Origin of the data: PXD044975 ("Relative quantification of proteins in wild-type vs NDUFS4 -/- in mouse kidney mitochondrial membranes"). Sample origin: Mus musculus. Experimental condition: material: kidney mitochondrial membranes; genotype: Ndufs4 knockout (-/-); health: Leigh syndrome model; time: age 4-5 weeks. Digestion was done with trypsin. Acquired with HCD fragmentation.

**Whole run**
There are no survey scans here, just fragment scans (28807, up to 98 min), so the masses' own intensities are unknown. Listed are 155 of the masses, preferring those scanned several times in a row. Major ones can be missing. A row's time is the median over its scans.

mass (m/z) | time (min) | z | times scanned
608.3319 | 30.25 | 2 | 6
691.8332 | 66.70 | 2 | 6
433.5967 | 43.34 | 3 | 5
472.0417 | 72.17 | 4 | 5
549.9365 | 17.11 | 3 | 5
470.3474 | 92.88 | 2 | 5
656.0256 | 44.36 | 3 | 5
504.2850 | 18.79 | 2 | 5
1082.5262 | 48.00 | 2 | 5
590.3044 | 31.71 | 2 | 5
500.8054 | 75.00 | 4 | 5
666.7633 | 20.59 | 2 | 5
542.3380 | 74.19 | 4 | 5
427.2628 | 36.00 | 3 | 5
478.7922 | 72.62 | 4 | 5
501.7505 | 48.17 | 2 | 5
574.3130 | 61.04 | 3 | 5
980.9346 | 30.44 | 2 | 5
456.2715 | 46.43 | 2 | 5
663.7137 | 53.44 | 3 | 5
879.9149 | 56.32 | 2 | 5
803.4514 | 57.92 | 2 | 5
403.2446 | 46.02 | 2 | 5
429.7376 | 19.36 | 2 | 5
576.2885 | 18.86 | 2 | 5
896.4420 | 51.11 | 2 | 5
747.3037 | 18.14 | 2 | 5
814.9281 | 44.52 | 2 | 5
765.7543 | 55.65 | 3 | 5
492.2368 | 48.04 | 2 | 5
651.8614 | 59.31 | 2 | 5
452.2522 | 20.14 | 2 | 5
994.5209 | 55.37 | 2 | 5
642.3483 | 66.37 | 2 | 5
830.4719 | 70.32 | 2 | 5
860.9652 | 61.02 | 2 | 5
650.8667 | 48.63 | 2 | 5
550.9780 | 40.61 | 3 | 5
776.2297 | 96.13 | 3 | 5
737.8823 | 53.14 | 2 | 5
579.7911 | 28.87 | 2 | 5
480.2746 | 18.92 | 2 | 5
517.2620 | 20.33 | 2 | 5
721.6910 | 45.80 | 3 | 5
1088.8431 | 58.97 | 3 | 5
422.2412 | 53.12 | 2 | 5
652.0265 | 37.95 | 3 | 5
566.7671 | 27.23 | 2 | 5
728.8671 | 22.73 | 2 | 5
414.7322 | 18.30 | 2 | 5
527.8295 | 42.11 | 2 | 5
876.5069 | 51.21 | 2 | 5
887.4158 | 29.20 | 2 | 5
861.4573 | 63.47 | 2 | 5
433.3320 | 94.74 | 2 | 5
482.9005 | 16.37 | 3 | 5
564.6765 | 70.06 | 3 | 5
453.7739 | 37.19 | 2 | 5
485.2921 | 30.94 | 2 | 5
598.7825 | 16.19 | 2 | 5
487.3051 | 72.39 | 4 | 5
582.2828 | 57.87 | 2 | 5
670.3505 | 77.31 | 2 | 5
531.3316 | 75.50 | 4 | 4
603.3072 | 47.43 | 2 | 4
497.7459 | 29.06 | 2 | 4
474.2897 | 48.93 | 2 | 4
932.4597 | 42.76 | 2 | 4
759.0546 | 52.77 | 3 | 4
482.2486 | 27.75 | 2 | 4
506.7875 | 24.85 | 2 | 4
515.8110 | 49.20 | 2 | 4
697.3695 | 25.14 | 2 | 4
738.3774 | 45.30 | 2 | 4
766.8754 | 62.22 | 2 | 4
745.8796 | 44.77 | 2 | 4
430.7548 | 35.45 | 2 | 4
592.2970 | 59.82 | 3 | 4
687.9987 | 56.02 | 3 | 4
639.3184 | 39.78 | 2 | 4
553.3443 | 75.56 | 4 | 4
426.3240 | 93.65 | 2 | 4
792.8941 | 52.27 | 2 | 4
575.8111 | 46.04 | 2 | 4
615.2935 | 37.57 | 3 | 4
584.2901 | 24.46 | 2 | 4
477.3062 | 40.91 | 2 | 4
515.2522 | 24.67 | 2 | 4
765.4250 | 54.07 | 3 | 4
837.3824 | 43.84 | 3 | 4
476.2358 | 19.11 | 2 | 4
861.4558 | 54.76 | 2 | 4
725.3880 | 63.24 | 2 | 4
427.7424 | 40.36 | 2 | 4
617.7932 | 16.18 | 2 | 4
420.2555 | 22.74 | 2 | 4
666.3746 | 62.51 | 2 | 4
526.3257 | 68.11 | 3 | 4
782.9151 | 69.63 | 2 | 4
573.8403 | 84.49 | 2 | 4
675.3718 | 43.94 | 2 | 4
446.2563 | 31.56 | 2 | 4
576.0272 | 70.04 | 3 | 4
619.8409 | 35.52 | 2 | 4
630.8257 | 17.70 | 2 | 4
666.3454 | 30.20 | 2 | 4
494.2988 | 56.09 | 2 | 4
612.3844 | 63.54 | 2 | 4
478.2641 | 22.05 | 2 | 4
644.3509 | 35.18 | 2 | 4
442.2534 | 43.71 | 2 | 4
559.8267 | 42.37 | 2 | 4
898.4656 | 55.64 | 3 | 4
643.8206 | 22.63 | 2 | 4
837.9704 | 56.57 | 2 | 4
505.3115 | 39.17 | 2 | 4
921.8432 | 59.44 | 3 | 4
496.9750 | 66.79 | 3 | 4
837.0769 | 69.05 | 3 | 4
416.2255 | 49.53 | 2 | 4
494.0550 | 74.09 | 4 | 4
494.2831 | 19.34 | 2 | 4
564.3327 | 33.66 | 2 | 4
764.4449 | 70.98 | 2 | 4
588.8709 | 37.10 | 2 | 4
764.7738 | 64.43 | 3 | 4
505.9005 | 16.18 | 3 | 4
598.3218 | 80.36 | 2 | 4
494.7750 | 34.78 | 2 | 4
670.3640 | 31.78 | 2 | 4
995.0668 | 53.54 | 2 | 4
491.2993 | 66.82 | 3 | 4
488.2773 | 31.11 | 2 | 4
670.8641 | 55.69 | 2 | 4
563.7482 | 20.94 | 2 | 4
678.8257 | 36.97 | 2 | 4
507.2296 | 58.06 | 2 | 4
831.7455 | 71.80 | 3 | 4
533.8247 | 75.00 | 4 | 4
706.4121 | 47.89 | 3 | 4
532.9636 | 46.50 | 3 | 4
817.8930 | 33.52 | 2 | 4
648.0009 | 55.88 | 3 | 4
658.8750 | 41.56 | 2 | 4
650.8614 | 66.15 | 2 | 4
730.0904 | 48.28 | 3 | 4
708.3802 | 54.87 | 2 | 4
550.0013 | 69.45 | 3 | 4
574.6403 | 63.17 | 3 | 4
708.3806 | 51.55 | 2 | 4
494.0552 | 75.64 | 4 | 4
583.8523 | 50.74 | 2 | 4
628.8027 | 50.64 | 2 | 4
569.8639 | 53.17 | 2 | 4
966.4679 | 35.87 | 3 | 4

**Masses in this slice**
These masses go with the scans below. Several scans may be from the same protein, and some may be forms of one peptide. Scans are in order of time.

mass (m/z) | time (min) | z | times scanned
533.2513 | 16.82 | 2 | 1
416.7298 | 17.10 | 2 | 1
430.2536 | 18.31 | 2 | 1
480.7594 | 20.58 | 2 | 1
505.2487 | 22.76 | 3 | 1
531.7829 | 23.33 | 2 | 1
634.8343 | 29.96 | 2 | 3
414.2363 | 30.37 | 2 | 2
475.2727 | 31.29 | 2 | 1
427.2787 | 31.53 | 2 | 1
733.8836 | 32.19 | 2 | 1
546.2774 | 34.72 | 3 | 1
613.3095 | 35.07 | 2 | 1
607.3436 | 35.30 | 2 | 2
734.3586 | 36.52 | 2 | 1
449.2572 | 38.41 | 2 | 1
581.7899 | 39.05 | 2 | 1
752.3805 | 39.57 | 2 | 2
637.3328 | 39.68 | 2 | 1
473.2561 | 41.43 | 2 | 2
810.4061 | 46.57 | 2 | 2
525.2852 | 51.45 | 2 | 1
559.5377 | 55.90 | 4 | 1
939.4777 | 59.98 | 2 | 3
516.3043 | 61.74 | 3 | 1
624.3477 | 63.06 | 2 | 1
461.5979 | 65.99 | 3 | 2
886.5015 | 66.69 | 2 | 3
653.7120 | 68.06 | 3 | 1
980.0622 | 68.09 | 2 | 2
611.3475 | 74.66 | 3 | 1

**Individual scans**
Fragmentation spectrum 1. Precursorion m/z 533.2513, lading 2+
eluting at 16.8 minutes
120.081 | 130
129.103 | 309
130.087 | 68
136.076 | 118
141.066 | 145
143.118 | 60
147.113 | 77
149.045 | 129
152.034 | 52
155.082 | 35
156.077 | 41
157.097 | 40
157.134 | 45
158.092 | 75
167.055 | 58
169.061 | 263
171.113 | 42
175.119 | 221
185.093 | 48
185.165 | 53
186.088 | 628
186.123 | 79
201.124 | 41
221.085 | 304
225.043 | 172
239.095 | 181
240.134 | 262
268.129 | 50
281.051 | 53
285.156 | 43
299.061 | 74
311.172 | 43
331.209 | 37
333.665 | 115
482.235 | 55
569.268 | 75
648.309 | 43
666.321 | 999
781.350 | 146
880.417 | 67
Proposed sequence: ANVDPSSGYR
How sure: almost certain
Also possible: none found
Peak assignments:
- 136.076: imm Y
- 157.097: PS-CO internal
- 158.092: a2
- 169.061: b2-NH3
- 175.119: y1
- 185.093: PS internal
- 186.088: b2
- 268.129: b3-NH3
- 285.156: b3
- 333.665: y6(2+)
- 482.235: y4
- 569.268: y5
- 648.309: y6-H2O
- 666.321: y6
- 781.350: y7
- 880.417: y8

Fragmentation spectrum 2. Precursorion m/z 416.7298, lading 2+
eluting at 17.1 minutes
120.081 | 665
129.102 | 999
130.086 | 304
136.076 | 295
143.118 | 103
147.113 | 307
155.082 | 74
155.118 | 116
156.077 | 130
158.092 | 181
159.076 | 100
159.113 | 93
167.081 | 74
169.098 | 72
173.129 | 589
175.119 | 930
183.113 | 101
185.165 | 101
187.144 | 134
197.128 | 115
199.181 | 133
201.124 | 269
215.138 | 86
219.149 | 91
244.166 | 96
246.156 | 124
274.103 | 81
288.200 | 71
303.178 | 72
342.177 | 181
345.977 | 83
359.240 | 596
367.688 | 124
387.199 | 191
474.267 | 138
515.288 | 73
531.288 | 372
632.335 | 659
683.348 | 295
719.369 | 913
Proposed sequence: ISTGDIAR
How sure: almost certain
Also possible: none found
Peak assignments:
- 158.092: y1-NH3
- 159.076: TG internal
- 173.129: a2
- 175.119: y1
- 183.113: b2-H2O
- 201.124: b2
- 246.156: y2
- 274.103: TGD internal
- 359.240: y3
- 474.267: y4
- 531.288: y5
- 632.335: y6
- 719.369: y7

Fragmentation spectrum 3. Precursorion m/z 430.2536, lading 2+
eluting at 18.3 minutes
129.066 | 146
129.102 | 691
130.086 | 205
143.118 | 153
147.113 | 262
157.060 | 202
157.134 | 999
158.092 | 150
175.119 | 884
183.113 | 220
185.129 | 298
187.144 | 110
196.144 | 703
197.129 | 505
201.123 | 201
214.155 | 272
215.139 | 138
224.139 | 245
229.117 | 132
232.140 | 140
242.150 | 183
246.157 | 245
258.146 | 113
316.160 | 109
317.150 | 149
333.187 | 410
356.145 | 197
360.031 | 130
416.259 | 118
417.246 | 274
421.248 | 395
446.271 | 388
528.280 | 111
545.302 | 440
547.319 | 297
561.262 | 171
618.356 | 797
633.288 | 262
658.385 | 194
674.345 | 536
Proposed sequence: QLATLTGR
How sure: almost certain
Also possible: none found
Peak assignments:
- 158.092: y1-NH3
- 175.119: y1
- 214.155: a2
- 224.139: b2-H2O
- 232.140: y2
- 242.150: b2
- 316.160: y3-NH3
- 333.187: y3
- 421.248: parent-H2O(2+)
- 446.271: y4
- 547.319: y5
- 618.356: y6

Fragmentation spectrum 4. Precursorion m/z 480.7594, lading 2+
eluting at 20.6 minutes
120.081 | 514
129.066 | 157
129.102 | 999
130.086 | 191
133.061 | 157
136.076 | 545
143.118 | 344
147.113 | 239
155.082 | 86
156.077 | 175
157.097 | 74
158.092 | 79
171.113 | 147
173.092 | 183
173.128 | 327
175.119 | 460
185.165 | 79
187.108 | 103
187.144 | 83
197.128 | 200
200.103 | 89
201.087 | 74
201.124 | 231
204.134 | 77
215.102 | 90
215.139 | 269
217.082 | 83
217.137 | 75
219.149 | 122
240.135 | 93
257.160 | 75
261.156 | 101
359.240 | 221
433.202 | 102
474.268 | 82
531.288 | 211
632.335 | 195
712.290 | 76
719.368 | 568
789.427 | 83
Compared with scan 2, this peptide measures about 128.06 Da heavier. The peaks in common include that scan's y1, y3, y4, y5, y6 and y7.
Proposed sequence: GAISTGDIAR
How sure: almost certain
Also possible: none found
Peak assignments:
- 129.066: b2
- 158.092: y1-NH3
- 175.119: y1
- 359.240: y3
- 474.268: y4
- 531.288: y5
- 632.335: y6
- 719.368: y7

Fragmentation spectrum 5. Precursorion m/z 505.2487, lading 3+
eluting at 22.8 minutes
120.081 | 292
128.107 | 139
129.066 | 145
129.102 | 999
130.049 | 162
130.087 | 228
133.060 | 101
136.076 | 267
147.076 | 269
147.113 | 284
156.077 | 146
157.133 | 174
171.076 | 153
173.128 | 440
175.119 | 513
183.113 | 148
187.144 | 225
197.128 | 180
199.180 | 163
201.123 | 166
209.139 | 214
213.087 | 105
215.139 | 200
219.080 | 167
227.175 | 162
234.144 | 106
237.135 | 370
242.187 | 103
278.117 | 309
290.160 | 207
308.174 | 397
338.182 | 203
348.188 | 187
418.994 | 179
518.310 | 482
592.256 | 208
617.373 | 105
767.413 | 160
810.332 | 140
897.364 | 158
Proposed sequence: HVAPLVSSMDENSK
How sure: almost certain
Also possible: none found
Peak assignments:
- 129.102: y1-H2O
- 130.087: y1-NH3
- 147.113: y1
- 209.139: a2
- 234.144: y2
- 237.135: b2
- 290.160: b3-H2O
- 308.174: b3
- 348.188: y3
- 518.310: b5
- 592.256: y5
- 617.373: b6
- 810.332: y7
- 897.364: y8

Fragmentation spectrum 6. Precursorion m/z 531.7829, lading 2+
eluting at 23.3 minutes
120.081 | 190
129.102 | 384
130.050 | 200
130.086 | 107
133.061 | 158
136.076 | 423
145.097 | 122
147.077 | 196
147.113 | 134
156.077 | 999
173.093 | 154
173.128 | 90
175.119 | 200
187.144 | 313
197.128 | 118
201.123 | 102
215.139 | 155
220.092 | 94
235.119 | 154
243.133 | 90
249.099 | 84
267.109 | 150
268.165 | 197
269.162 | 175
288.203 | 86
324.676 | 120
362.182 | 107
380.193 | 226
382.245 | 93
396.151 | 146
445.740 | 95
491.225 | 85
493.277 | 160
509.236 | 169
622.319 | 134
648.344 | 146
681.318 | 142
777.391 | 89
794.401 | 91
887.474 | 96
Proposed sequence: ATIEHEILH
How sure: almost certain
Also possible: none found
Peak assignments:
- 145.097: a2
- 156.077: y1
- 173.093: b2
- 187.144: TI-CO internal
- 197.128: TI-H2O internal
- 215.139: TI internal
- 243.133: IE internal
- 249.099: EH-H2O internal
- 267.109: EH internal
- 268.165: b3-H2O
- 269.162: y2
- 324.676: y5(2+)
- 380.193: y6-H2O(2+)
- 382.245: y3
- 396.151: EHE internal
- 445.740: y7(2+)
- 493.277: y4-H2O
- 509.236: IEHE internal
- 648.344: y5
- 681.318: b6
- 777.391: y6
- 794.401: b7

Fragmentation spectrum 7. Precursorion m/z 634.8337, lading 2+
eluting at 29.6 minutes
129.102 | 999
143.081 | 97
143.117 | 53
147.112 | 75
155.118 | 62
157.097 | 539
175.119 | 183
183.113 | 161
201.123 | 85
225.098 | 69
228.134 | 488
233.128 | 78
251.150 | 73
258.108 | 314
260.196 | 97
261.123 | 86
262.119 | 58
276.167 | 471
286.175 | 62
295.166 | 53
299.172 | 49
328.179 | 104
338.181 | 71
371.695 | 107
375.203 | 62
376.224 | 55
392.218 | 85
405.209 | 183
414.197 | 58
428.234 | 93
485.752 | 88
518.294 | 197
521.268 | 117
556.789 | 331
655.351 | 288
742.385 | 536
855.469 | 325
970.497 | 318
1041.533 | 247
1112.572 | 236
Proposed sequence: GVAADLSHIETR
How sure: almost certain
Also possible: none found
Peak assignments:
- 129.102: a2
- 143.081: AA internal
- 157.097: b2
- 175.119: y1
- 183.113: LS-H2O internal
- 201.123: LS internal
- 225.098: SH internal
- 228.134: b3
- 251.150: HI internal
- 258.108: AAD internal
- 276.167: y2
- 299.172: b4
- 338.181: LSH internal
- 371.695: y6(2+)
- 405.209: y3
- 414.197: b5
- 428.234: y7(2+)
- 485.752: y8(2+)
- 518.294: y4
- 521.268: y9(2+)
- 556.789: y10(2+)
- 655.351: y5
- 742.385: y6
- 855.469: y7
- 970.497: y8
- 1041.533: y9
- 1112.572: y10

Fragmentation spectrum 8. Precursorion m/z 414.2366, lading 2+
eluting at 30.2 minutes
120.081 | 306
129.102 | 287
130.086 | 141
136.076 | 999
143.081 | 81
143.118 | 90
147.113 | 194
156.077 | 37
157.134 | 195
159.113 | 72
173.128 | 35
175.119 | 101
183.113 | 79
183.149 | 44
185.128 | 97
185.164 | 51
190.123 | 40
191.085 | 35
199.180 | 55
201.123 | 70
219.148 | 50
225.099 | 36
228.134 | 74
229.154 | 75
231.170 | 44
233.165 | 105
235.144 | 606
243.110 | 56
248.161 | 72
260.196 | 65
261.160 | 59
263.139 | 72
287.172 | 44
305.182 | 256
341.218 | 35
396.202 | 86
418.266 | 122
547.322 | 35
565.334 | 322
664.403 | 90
Proposed sequence: YVFLGTK
How sure: almost certain
Also possible: none found
Peak assignments:
- 120.081: imm F
- 129.102: y1-H2O
- 130.086: y1-NH3
- 136.076: imm Y
- 147.113: y1
- 201.123: y4-NH3(2+)
- 233.165: FL-CO internal
- 235.144: a2
- 248.161: y2
- 261.160: FL internal
- 263.139: b2
- 287.172: y3-H2O
- 305.182: y3
- 418.266: y4
- 547.322: y5-H2O
- 565.334: y5
- 664.403: y6

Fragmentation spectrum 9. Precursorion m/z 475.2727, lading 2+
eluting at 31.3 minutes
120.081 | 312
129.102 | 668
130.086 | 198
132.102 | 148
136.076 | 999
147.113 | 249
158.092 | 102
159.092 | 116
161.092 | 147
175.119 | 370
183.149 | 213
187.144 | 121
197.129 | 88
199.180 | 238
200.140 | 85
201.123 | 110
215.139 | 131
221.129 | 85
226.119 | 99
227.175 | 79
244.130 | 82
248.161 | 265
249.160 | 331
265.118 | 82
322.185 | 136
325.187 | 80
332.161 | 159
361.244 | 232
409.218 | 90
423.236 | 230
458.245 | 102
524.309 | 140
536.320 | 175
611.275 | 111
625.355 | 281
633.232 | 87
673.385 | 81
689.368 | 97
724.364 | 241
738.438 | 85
Proposed sequence: NPITYLTK
How sure: almost certain
Also possible: none found
Peak assignments:
- 129.102: y1-H2O
- 130.086: y1-NH3
- 136.076: imm Y
- 147.113: y1
- 248.161: y2
- 325.187: b3
- 361.244: y3
- 524.309: y4
- 625.355: y5
- 738.438: y6

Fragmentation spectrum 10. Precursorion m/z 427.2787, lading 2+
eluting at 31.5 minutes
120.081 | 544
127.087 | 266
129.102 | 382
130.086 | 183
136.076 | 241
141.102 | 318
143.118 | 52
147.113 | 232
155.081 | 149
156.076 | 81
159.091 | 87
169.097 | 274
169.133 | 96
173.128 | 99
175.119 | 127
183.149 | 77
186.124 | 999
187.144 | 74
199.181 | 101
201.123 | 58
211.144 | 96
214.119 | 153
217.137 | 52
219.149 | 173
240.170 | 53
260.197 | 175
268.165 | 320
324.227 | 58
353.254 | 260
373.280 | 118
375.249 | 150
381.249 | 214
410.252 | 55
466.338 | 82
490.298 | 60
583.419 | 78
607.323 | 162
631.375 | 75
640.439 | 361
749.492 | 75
Proposed sequence: NVGPLIIK
How sure: almost certain
Also possible: none found
Peak assignments:
- 129.102: y1-H2O
- 130.086: y1-NH3
- 147.113: y1
- 186.124: a2
- 214.119: b2
- 260.197: y2
- 268.165: GPL internal
- 324.227: PLI internal
- 373.280: y3
- 381.249: GPLI internal
- 583.419: y5
- 640.439: y6

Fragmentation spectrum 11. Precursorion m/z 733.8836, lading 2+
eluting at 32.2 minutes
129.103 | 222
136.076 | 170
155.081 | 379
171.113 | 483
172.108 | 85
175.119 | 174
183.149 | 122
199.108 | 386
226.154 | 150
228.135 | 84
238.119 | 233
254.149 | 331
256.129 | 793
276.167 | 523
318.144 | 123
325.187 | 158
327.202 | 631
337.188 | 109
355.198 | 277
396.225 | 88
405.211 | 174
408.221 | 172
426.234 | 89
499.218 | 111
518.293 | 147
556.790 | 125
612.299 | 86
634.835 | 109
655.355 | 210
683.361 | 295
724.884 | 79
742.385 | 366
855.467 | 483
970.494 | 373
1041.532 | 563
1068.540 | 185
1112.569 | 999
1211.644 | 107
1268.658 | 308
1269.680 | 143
Against scan 7, this peptide measures about 198.10 Da heavier. The peaks in common include scan 7's y4, y5, y6, y7, y8, y9, y10 and y10(2+). Shifted by that mass: scan 7's b2 to 355.198 (b4 here), b3 to 426.234 (b5 here), b5 to 612.299 (b7 here).
Proposed sequence: TPGVAADLSHIETR
How sure: almost certain
Also possible: none found
Peak assignments:
- 155.081: PG internal
- 171.113: a2
- 175.119: y1
- 199.108: b2
- 228.135: a3
- 238.119: b3-H2O
- 254.149: PGV internal
- 256.129: b3
- 276.167: y2
- 325.187: PGVA internal
- 327.202: a4
- 337.188: b4-H2O
- 355.198: b4
- 396.225: PGVAA internal
- 405.211: y3
- 408.221: b5-H2O
- 426.234: b5
- 518.293: y4
- 556.790: y10(2+)
- 612.299: b7
- 634.835: y12(2+)
- 655.355: y5
- 683.361: y13(2+)
- 724.884: parent-H2O(2+)
- 742.385: y6
- 855.467: y7
- 970.494: y8
- 1041.532: y9
- 1112.569: y10
- 1211.644: y11
- 1268.658: y12

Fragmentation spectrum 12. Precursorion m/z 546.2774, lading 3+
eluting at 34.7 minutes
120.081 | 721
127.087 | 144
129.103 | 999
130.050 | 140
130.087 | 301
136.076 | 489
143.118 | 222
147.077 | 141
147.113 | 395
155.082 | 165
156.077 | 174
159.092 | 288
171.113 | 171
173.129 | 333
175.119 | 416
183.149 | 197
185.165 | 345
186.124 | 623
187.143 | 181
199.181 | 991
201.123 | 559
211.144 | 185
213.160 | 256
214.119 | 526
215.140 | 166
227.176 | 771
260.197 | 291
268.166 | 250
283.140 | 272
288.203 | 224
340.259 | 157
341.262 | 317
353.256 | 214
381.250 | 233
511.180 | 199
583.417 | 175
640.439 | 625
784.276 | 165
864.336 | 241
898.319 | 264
Compared with scan 10, this peptide measures about 783.27 Da heavier. The peaks in common include scan 10's y1, y2, y5 and y6.
Proposed sequence: HN[+0.9840]EETGDNVGPLIIK
How sure: highly likely
Also possible: none found
Peak assignments:
- 129.103: y1-H2O
- 130.087: y1-NH3
- 147.113: y1
- 187.143: y3(2+)
- 260.197: y2
- 511.180: b4
- 583.417: y5
- 640.439: y6
- 784.276: b7
- 898.319: b8

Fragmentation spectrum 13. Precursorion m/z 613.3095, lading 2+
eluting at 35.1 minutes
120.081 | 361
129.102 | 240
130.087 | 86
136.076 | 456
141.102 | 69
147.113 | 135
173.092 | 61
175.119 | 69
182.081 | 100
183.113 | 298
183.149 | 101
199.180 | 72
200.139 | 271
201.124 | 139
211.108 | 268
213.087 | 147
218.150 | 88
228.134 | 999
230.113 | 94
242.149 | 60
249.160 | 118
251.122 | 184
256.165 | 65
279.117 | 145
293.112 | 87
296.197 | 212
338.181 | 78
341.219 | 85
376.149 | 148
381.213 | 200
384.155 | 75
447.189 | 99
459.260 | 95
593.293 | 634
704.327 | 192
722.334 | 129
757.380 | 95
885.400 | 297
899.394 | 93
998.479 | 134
Proposed sequence: LNIYEPDYAK
How sure: almost certain
Also possible: none found
Peak assignments:
- 129.102: y1-H2O
- 130.087: y1-NH3
- 136.076: imm Y
- 147.113: y1
- 200.139: a2
- 201.124: y2-NH3
- 211.108: b2-NH3
- 213.087: PD internal
- 218.150: y2
- 228.134: b2
- 293.112: YE internal
- 341.219: b3
- 376.149: PDY internal
- 381.213: y3
- 447.189: PDYA internal
- 593.293: y5
- 704.327: y6-H2O
- 722.334: y6
- 885.400: y7
- 998.479: y8

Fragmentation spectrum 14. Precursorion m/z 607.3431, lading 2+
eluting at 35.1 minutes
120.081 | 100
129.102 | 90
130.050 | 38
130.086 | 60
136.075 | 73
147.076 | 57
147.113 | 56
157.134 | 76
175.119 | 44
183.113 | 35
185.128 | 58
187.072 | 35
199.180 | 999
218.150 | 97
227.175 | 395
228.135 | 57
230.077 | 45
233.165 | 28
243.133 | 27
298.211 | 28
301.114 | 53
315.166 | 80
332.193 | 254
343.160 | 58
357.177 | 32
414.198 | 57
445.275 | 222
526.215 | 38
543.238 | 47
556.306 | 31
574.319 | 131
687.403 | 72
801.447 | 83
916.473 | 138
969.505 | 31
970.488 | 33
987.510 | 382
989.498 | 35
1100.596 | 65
Proposed sequence: ILADNLELNAK
How sure: almost certain
Also possible: none found
Peak assignments:
- 129.102: y1-H2O
- 130.086: y1-NH3
- 147.113: y1
- 157.134: LA-CO internal
- 185.128: LA internal
- 187.072: AD internal
- 199.180: a2
- 218.150: y2
- 227.175: b2
- 228.135: NL internal
- 230.077: DN internal
- 243.133: LE internal
- 298.211: b3
- 301.114: ADN internal
- 315.166: y3-NH3
- 332.193: y3
- 343.160: DNL internal
- 357.177: NLE internal
- 414.198: LADN internal
- 445.275: y4
- 556.306: y5-H2O
- 574.319: y5
- 687.403: y6
- 801.447: y7
- 916.473: y8
- 969.505: y9-H2O
- 970.488: y9-NH3
- 987.510: y9
- 1100.596: y10

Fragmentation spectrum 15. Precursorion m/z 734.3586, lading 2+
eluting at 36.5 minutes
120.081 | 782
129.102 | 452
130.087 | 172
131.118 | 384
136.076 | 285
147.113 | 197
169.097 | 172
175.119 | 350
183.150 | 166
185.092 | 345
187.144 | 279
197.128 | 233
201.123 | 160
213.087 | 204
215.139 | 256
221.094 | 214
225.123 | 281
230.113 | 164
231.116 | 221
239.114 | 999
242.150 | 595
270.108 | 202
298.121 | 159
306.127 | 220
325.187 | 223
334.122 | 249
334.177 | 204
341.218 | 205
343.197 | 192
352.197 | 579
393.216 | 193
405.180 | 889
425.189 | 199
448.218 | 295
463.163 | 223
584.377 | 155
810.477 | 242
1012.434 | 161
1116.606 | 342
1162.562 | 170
Proposed sequence: LQTLTDEEIMM[+15.9949]K
How sure: about even
Also possible: LQTLTDEEIM[+15.9949]MK (less likely)
These differ only in where the modification sits.
Peak assignments (best match):
- 129.102: y1-H2O
- 130.087: y1-NH3
- 147.113: y1
- 225.123: b2-NH3
- 242.150: b2
- 325.187: b3-H2O
- 343.197: b3
- 425.189: y3
- 1012.434: y8
- 1162.562: y10-CH4SO

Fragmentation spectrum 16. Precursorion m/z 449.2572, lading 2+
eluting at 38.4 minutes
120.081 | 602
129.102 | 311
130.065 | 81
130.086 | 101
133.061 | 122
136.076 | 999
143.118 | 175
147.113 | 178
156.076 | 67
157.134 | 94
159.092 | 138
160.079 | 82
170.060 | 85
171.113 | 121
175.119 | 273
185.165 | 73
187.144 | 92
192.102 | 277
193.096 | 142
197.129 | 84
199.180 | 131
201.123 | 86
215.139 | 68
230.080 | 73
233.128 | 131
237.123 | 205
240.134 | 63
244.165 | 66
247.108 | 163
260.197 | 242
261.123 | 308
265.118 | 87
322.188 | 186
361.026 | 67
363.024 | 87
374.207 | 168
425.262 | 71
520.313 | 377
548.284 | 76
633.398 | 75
Proposed sequence: YTIPYIK
How sure: highly likely
Also possible: none found
Peak assignments:
- 129.102: y1-H2O
- 130.086: y1-NH3
- 136.076: imm Y
- 147.113: y1
- 237.123: a2
- 247.108: b2-H2O
- 260.197: y2
- 265.118: b2
- 374.207: IPY internal
- 520.313: y4
- 633.398: y5

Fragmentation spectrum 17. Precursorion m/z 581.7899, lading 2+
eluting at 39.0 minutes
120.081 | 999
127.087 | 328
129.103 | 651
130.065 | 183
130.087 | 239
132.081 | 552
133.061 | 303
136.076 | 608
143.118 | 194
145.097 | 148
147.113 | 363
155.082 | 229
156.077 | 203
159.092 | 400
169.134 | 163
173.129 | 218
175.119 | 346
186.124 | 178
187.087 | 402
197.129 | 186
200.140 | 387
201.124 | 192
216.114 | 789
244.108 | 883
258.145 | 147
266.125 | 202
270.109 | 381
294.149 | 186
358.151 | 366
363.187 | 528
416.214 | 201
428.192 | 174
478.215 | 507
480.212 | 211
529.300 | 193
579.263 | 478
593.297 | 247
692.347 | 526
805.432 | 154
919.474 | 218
Proposed sequence: GWNILTN[+0.9840]SEK
How sure: almost certain
Also possible: none found
Peak assignments:
- 129.103: y1-H2O
- 130.087: y1-NH3
- 147.113: y1
- 159.092: imm W
- 216.114: a2
- 244.108: b2
- 258.145: y2-H2O
- 358.151: b3
- 363.187: y3
- 478.215: y4
- 579.263: y5
- 692.347: y6
- 805.432: y7
- 919.474: y8

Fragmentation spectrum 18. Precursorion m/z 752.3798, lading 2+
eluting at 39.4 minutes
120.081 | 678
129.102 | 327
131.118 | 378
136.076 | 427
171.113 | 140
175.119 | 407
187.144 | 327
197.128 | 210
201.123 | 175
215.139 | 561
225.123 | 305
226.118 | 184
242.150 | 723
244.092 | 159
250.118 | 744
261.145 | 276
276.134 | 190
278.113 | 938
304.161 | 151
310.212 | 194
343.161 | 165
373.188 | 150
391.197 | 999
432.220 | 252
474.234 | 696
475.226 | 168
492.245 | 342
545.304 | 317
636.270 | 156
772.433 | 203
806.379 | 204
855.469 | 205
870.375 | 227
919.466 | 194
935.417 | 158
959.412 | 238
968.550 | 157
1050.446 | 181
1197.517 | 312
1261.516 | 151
Proposed sequence: VDQEIM[+15.9949]NIIQER
How sure: highly likely
Also possible: none found
Peak assignments:
- 175.119: y1
- 304.161: y2
- 343.161: b3
- 432.220: y3
- 545.304: y4
- 772.433: y6
- 855.469: y7-CH4SO
- 919.466: y7
- 968.550: y8-CH4SO

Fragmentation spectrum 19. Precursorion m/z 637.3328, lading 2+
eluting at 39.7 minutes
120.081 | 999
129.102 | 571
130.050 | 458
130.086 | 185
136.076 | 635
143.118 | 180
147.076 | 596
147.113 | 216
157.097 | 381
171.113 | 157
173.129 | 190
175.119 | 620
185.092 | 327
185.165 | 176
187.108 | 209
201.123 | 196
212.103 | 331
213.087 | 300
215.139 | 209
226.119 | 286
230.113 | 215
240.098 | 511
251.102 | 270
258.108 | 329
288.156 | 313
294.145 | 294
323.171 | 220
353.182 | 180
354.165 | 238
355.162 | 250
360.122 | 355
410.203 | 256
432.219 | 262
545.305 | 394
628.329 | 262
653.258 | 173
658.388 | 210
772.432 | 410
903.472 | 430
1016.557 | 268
Compared with scan 18, the neutral mass is about 230.09 Da lighter. Shared peaks include that scan's y1, y3, y4 and y6.
Proposed sequence: QEIMNIIQER
How sure: almost certain
Also possible: none found
Peak assignments:
- 175.119: y1
- 230.113: a2
- 240.098: b2-H2O
- 258.108: b2
- 353.182: b3-H2O
- 354.165: b3-NH3
- 432.219: y3
- 545.305: y4
- 628.329: parent-H2O(2+)
- 658.388: y5
- 772.432: y6
- 903.472: y7
- 1016.557: y8

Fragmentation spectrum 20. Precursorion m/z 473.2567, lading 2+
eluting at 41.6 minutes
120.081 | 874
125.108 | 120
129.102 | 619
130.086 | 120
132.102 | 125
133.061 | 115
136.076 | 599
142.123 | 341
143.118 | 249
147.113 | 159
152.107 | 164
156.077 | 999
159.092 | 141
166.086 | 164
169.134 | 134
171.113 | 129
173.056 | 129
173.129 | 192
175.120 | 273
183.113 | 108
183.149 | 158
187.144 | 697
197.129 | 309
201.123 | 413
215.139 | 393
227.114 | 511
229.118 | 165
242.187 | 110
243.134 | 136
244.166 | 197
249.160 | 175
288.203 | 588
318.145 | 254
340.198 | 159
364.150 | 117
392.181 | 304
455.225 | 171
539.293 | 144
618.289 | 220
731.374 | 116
Proposed sequence: LTLYDIAH
How sure: almost certain
Also possible: none found
Peak assignments:
- 136.076: imm Y
- 156.077: y1
- 187.144: a2
- 197.129: b2-H2O
- 215.139: b2
- 227.114: y2
- 340.198: y3
- 392.181: LYD internal
- 455.225: y4
- 618.289: y5
- 731.374: y6

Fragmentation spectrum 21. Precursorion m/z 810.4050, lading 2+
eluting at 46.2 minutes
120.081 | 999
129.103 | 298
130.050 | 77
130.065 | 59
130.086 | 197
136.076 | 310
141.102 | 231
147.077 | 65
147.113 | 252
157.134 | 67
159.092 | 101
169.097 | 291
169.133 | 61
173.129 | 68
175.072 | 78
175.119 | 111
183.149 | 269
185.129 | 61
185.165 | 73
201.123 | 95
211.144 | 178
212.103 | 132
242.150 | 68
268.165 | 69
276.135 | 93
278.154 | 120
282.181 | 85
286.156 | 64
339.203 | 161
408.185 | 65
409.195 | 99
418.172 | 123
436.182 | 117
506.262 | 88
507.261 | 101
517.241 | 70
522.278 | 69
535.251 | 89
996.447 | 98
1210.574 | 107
Proposed sequence: APLQTLTDEEIMMK
How sure: almost certain
Also possible: none found
Peak assignments:
- 129.103: y1-H2O
- 130.086: y1-NH3
- 141.102: a2
- 147.113: y1
- 169.097: b2
- 278.154: y2
- 282.181: b3
- 339.203: PLQ internal
- 409.195: y3
- 522.278: y4
- 996.447: y8
- 1210.574: y10

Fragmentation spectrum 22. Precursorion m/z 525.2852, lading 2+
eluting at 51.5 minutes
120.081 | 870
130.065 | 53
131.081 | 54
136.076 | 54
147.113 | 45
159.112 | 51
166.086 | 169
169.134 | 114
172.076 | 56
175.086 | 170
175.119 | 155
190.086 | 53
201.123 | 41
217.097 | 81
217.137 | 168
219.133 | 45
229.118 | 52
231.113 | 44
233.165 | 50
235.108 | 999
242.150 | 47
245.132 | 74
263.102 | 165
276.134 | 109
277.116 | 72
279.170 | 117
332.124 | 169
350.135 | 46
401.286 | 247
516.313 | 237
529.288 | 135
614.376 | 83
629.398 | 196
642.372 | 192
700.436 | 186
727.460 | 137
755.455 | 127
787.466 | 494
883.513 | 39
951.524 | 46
Proposed sequence: DFSAIDLIR
How sure: almost certain
Also possible: none found
Peak assignments:
- 120.081: imm F
- 175.119: y1
- 201.123: ID-CO internal
- 229.118: ID internal
- 235.108: a2
- 263.102: b2
- 332.124: b3-H2O
- 350.135: b3
- 401.286: y3
- 516.313: y4
- 629.398: y5
- 700.436: y6
- 787.466: y7

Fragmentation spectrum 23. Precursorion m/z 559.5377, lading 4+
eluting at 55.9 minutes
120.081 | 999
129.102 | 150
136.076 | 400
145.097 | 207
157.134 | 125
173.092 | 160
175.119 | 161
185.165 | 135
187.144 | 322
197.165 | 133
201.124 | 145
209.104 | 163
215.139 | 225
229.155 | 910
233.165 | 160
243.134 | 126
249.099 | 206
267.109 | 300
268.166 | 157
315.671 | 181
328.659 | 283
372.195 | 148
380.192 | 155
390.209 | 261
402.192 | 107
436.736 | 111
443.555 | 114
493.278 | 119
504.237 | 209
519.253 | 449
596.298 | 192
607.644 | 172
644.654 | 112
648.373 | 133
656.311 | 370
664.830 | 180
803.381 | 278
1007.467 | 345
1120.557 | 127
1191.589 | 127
Proposed sequence: ATIEHEILHALGFFHEQSR
How sure: almost certain
Also possible: none found
Peak assignments:
- 120.081: imm F
- 145.097: a2
- 173.092: b2
- 175.119: y1
- 187.144: TI-CO internal
- 209.104: HA internal
- 215.139: TI internal
- 243.134: IE internal
- 249.099: EH-H2O internal
- 267.109: EH internal
- 268.166: b3-H2O
- 328.659: y5(2+)
- 372.195: y3-H2O
- 380.192: IEH internal
- 390.209: y3
- 402.192: y6(2+)
- 443.555: y11(3+)
- 493.278: HEIL internal
- 504.237: y8(2+)
- 519.253: y4
- 596.298: y10(2+)
- 607.644: y15(3+)
- 656.311: y5
- 664.830: y11(2+)
- 803.381: y6
- 1007.467: y8
- 1120.557: y9
- 1191.589: y10

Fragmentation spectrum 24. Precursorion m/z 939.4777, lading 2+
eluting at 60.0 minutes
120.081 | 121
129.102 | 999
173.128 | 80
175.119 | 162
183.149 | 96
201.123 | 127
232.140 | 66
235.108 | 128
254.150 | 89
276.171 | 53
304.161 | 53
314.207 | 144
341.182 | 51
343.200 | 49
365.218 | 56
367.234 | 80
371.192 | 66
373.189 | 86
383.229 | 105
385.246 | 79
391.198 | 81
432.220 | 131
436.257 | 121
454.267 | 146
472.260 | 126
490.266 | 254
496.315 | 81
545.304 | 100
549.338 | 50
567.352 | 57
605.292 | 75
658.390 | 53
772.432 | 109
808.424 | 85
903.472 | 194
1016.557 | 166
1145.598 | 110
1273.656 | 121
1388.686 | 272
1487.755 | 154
Relative to scan 19, the neutral mass is about 604.29 Da heavier. Recurring here: scan 19's y1, y3, y4, y5, y6, y7 and y8.
Proposed sequence: DFKVDQEIMNIIQER
How sure: almost certain
Also possible: none found
Peak assignments:
- 120.081: imm F
- 175.119: y1
- 235.108: a2
- 276.171: FK internal
- 304.161: y2
- 343.200: KVD internal
- 371.192: QEI internal
- 373.189: b3-H2O
- 391.198: b3
- 432.220: y3
- 472.260: b4-H2O
- 490.266: b4
- 545.304: y4
- 605.292: b5
- 658.390: y5
- 772.432: y6
- 808.424: y13(2+)
- 903.472: y7
- 1016.557: y8
- 1145.598: y9
- 1273.656: y10
- 1388.686: y11
- 1487.755: y12

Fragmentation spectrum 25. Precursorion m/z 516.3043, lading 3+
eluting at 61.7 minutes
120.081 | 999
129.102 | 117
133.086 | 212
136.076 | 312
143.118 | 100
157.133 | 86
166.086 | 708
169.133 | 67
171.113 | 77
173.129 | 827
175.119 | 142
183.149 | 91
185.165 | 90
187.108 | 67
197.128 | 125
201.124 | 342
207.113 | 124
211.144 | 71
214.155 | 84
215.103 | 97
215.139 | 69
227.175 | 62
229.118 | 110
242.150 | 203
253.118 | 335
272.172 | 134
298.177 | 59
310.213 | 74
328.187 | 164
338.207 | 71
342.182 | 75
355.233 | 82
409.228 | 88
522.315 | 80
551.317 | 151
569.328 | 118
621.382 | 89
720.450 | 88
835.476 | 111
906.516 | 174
Proposed sequence: TVVDLLADVVLHPR
How sure: almost certain
Also possible: none found
Peak assignments:
- 173.129: a2
- 175.119: y1
- 201.124: b2
- 272.172: y2
- 328.187: VDL internal
- 409.228: y3
- 522.315: y4
- 621.382: y5
- 720.450: y6
- 835.476: y7
- 906.516: y8

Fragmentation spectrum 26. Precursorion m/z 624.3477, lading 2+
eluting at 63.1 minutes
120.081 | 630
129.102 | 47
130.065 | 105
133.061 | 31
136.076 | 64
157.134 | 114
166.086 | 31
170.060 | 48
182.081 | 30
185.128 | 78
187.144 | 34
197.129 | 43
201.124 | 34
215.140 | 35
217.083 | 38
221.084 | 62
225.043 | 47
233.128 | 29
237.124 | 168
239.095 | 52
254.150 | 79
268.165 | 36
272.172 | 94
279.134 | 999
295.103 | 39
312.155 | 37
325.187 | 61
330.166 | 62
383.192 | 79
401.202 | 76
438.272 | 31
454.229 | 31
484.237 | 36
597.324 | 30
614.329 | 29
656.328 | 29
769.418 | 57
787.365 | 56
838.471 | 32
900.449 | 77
Proposed sequence: ALSEIAGITLPY
How sure: more likely than not
Also possible: none found
Peak assignments:
- 136.076: imm Y
- 157.134: a2
- 182.081: y1
- 185.128: b2
- 187.144: IT-CO internal
- 197.129: IT-H2O internal
- 201.124: LS internal
- 215.140: IT internal
- 217.083: SE internal
- 254.150: b3-H2O
- 279.134: y2
- 312.155: LSE-H2O internal
- 330.166: LSE internal
- 383.192: b4-H2O
- 401.202: b4
- 838.471: b9-H2O

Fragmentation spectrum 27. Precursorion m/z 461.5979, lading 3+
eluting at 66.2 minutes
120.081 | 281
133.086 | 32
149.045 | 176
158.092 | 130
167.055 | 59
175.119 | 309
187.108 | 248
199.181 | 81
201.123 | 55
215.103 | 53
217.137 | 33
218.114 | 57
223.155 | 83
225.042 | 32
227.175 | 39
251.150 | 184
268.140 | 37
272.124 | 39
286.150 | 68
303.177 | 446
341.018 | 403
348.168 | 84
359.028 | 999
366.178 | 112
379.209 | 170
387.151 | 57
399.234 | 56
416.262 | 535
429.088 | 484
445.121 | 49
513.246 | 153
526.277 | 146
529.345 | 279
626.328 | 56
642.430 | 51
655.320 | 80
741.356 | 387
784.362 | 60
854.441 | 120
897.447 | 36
Proposed sequence: HLDFLDILLGAR
How sure: almost certain
Also possible: none found
Peak assignments:
- 120.081: imm F
- 158.092: y1-NH3
- 175.119: y1
- 199.181: IL-CO internal
- 223.155: a2
- 227.175: IL internal
- 251.150: b2
- 286.150: y3-NH3
- 303.177: y3
- 348.168: b3-H2O
- 366.178: b3
- 399.234: y4-NH3
- 416.262: y4
- 513.246: b4
- 529.345: y5
- 626.328: b5
- 642.430: y6
- 741.356: b6
- 854.441: b7

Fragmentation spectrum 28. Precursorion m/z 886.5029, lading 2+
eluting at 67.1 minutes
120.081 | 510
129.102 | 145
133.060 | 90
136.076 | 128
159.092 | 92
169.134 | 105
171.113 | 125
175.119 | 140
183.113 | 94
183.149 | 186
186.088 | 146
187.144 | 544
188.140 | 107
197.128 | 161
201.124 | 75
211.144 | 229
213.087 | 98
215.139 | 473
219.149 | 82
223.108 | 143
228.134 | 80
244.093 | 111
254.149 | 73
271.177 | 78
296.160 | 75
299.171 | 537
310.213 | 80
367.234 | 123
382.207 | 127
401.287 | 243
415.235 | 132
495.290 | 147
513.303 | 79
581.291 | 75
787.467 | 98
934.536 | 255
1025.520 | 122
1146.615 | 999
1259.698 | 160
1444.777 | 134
Against scan 22, this peptide measures about 722.44 Da heavier. The peaks in common include scan 22's y1, y3 and y7.
Proposed sequence: TIIGQLPDFSAIDLIR
How sure: almost certain
Also possible: none found
Peak assignments:
- 120.081: imm F
- 171.113: IG internal
- 175.119: y1
- 183.149: LP-CO internal
- 186.088: GQ internal
- 187.144: a2
- 197.128: b2-H2O
- 211.144: LP internal
- 213.087: PD internal
- 215.139: b2
- 271.177: y2-NH3
- 299.171: IGQ internal
- 310.213: b3-H2O
- 367.234: b4-H2O
- 401.287: y3
- 495.290: b5-H2O
- 513.303: b5
- 787.467: y7
- 934.536: y8
- 1146.615: y10
- 1259.698: y11
- 1444.777: y13

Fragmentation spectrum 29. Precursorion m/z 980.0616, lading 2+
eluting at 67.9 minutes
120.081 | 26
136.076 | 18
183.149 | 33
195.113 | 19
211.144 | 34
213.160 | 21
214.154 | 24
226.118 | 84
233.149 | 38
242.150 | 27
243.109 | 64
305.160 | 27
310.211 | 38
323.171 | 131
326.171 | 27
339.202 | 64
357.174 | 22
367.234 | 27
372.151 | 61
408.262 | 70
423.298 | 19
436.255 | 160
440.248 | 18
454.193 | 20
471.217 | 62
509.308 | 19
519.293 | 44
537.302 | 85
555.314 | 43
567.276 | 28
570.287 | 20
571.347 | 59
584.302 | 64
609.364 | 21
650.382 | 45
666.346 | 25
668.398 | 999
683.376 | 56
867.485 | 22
Proposed sequence: LVNQEVLADPLVPPQLTI
How sure: highly likely
Also possible: none found
Peak assignments:
- 183.149: PL-CO internal
- 195.113: PP internal
- 211.144: PL internal
- 213.160: b2
- 214.154: QL-CO internal
- 226.118: PQ internal
- 233.149: y2
- 242.150: QL internal
- 243.109: NQ internal
- 310.211: PLV internal
- 323.171: PPQ internal
- 326.171: DPL internal
- 339.202: PQL internal
- 357.174: QEV internal
- 372.151: NQE internal
- 436.255: PPQL internal
- 440.248: PQLT internal
- 471.217: VNQE internal
- 537.302: PPQLT internal
- 567.276: b5-NH3
- 571.347: y5
- 584.302: b5
- 650.382: y6-H2O
- 666.346: b6-NH3
- 668.398: y6
- 683.376: b6
- 867.485: b8

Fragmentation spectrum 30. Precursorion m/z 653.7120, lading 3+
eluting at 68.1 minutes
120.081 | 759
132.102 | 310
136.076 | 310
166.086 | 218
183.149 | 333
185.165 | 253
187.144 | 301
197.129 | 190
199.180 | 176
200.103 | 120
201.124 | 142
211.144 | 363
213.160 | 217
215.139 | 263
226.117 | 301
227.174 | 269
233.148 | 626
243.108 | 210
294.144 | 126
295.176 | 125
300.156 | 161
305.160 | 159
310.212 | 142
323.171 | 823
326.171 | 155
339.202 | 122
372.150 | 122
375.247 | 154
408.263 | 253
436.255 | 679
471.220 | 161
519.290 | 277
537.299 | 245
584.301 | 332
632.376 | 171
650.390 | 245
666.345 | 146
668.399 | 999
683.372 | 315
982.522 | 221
The same neutral mass as scan 29, at another charge and at about the same time. Recurring here: scan 29's b2, b5, b6, y2 and y6.
Proposed sequence: LVNQEVLADPLVPPQLTI
How sure: highly likely
Also possible: none found
Peak assignments:
- 132.102: y1
- 185.165: a2
- 213.160: b2
- 215.139: y2-H2O
- 233.148: y2
- 300.156: LAD internal
- 310.212: PLV internal
- 323.171: PPQ internal
- 326.171: DPL internal
- 339.202: PQL internal
- 372.150: NQE internal
- 436.255: PPQL internal
- 471.220: VNQE internal
- 584.301: b5
- 632.376: PLVPPQ internal
- 650.390: y6-H2O
- 666.345: b6-NH3
- 668.399: y6
- 683.372: b6
- 982.522: b9

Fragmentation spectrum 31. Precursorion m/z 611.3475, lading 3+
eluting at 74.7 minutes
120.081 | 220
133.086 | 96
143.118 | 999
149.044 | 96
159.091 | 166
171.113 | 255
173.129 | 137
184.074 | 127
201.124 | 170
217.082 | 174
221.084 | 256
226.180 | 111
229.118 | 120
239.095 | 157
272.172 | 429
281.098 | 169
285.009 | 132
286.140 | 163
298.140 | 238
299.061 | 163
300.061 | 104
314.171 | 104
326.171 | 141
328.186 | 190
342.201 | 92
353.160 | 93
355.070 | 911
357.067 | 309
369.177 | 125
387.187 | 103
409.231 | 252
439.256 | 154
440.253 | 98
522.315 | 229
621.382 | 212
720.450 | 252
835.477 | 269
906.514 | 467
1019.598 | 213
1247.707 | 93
Against scan 25, this peptide measures about 285.13 Da heavier. Recurring here: scan 25's y2, y3, y4, y5, y6, y7 and y8.
Proposed sequence: GLDTVVDLLADVVLHPR
How sure: almost certain
Also possible: none found
Peak assignments:
- 143.118: a2
- 171.113: b2
- 173.129: TV-CO internal
- 201.124: TV internal
- 217.082: DT internal
- 229.118: LD internal
- 272.172: y2
- 286.140: b3
- 314.171: VVD internal
- 328.186: VDL internal
- 342.201: DLL internal
- 369.177: b4-H2O
- 387.187: b4
- 409.231: y3
- 522.315: y4
- 621.382: y5
- 720.450: y6
- 835.477: y7
- 906.514: y8
- 1019.598: y9
- 1247.707: y11

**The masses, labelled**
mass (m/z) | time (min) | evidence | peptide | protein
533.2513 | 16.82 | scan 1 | ANVDPSSGYR | Acadsb
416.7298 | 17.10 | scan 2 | ISTGDIAR | Mrpl3
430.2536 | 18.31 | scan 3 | QLATLTGR | Mdh2
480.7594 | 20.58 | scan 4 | GAISTGDIAR | Mrpl3
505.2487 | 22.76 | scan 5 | HVAPLVSSMDENSK | Acadsb
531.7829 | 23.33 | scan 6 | ATIEHEILH | Mep1a
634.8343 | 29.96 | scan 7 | GVAADLSHIETR | Mdh2
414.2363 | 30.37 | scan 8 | YVFLGTK | Mep1a
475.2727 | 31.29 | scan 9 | NPITYLTK | Ndufb10
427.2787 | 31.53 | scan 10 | NVGPLIIK | Cisd1 (or a close relative)
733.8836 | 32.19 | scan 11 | TPGVAADLSHIETR | Mdh2
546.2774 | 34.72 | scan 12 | HN[+0.9840]EETGDNVGPLIIK | Cisd1
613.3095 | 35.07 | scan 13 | LNIYEPDYAK | Cyp4b1
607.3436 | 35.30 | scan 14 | ILADNLELNAK | Mep1a
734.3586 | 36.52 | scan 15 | LQTLTDEEIMM[+15.9949]K (only a guess) | Acadsb, if the peptide is right
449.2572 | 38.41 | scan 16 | YTIPYIK | Acadsb
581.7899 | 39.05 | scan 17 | GWNILTN[+0.9840]SEK | Ndufs1
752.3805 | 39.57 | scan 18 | VDQEIM[+15.9949]NIIQER | Ndufb10
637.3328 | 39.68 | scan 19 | QEIMNIIQER | Ndufb10
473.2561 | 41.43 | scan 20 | LTLYDIAH | Mdh2
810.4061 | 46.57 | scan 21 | APLQTLTDEEIMMK | Acadsb
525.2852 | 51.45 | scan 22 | DFSAIDLIR | Mep1a
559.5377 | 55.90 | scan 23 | ATIEHEILHALGFFHEQSR | Mep1a
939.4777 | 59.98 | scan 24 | DFKVDQEIMNIIQER | Ndufb10
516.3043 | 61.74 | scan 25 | TVVDLLADVVLHPR | Pmpca
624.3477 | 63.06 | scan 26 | ALSEIAGITLPY (uncertain) | Ndufs1, if the peptide is right
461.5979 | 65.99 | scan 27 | HLDFLDILLGAR | Cyp4b1
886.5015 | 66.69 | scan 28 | TIIGQLPDFSAIDLIR | Mep1a
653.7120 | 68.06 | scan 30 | LVNQEVLADPLVPPQLTI | Ndufs1
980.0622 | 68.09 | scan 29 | LVNQEVLADPLVPPQLTI | Ndufs1
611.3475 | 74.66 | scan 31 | GLDTVVDLLADVVLHPR | Pmpca

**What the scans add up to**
- Scans 1, 5, 16 and 21: 4 peptides of Short/branched chain specific acyl-CoA dehydrogenase, mitochondrial (Acadsb, Q9DBL1). These scans cover residues 52-65, 75-88, 221-230 and 311-317 of its 432 residues. Scan 15 may belong here too.
- Scans 2 and 4: 2 peptides of Large ribosomal subunit protein uL3m (Mrpl3, Q99N95). These scans cover residues 241-250 of its 348 residues.
- Scans 3, 7, 11 and 20: 4 peptides of Malate dehydrogenase, mitochondrial (Mdh2, P08249). These scans cover residues 53-74 and 222-229 of its 338 residues.
- Scans 6, 8, 14, 22, 23 and 28: 6 peptides of Meprin A subunit alpha (Mep1a, P28825). These scans cover residues 81-91, 150-168, 236-251 and 402-408 of its 747 residues.
- Scans 9, 18, 19 and 24: 4 peptides of NADH dehydrogenase [ubiquinone] 1 beta subcomplex subunit 10 (Ndufb10, Q9DCS9). These scans cover residues 28-35 and 95-109 of its 176 residues.
- Scans 10 and 12: 2 peptides of CDGSH iron-sulfur domain-containing protein 1 (Cisd1, Q91WS0). These scans cover residues 90-104 of its 108 residues. 1 of the peptides could also come from a close relative.
- Scans 13 and 27: 2 peptides of Cytochrome P450 4B1 (Cyp4b1, Q64462). These scans cover residues 92-101 and 282-293 of its 511 residues.
- Scans 17, 29 and 30: 2 peptides of NADH-ubiquinone oxidoreductase 75 kDa subunit, mitochondrial (Ndufs1, Q91VD9). These scans cover residues 99-108 and 674-691 of its 727 residues. Scan 26 may belong here too.
- Scans 25 and 31: 2 peptides of Mitochondrial-processing peptidase subunit alpha (Pmpca, Q9DC61). These scans cover residues 158-174 of its 524 residues.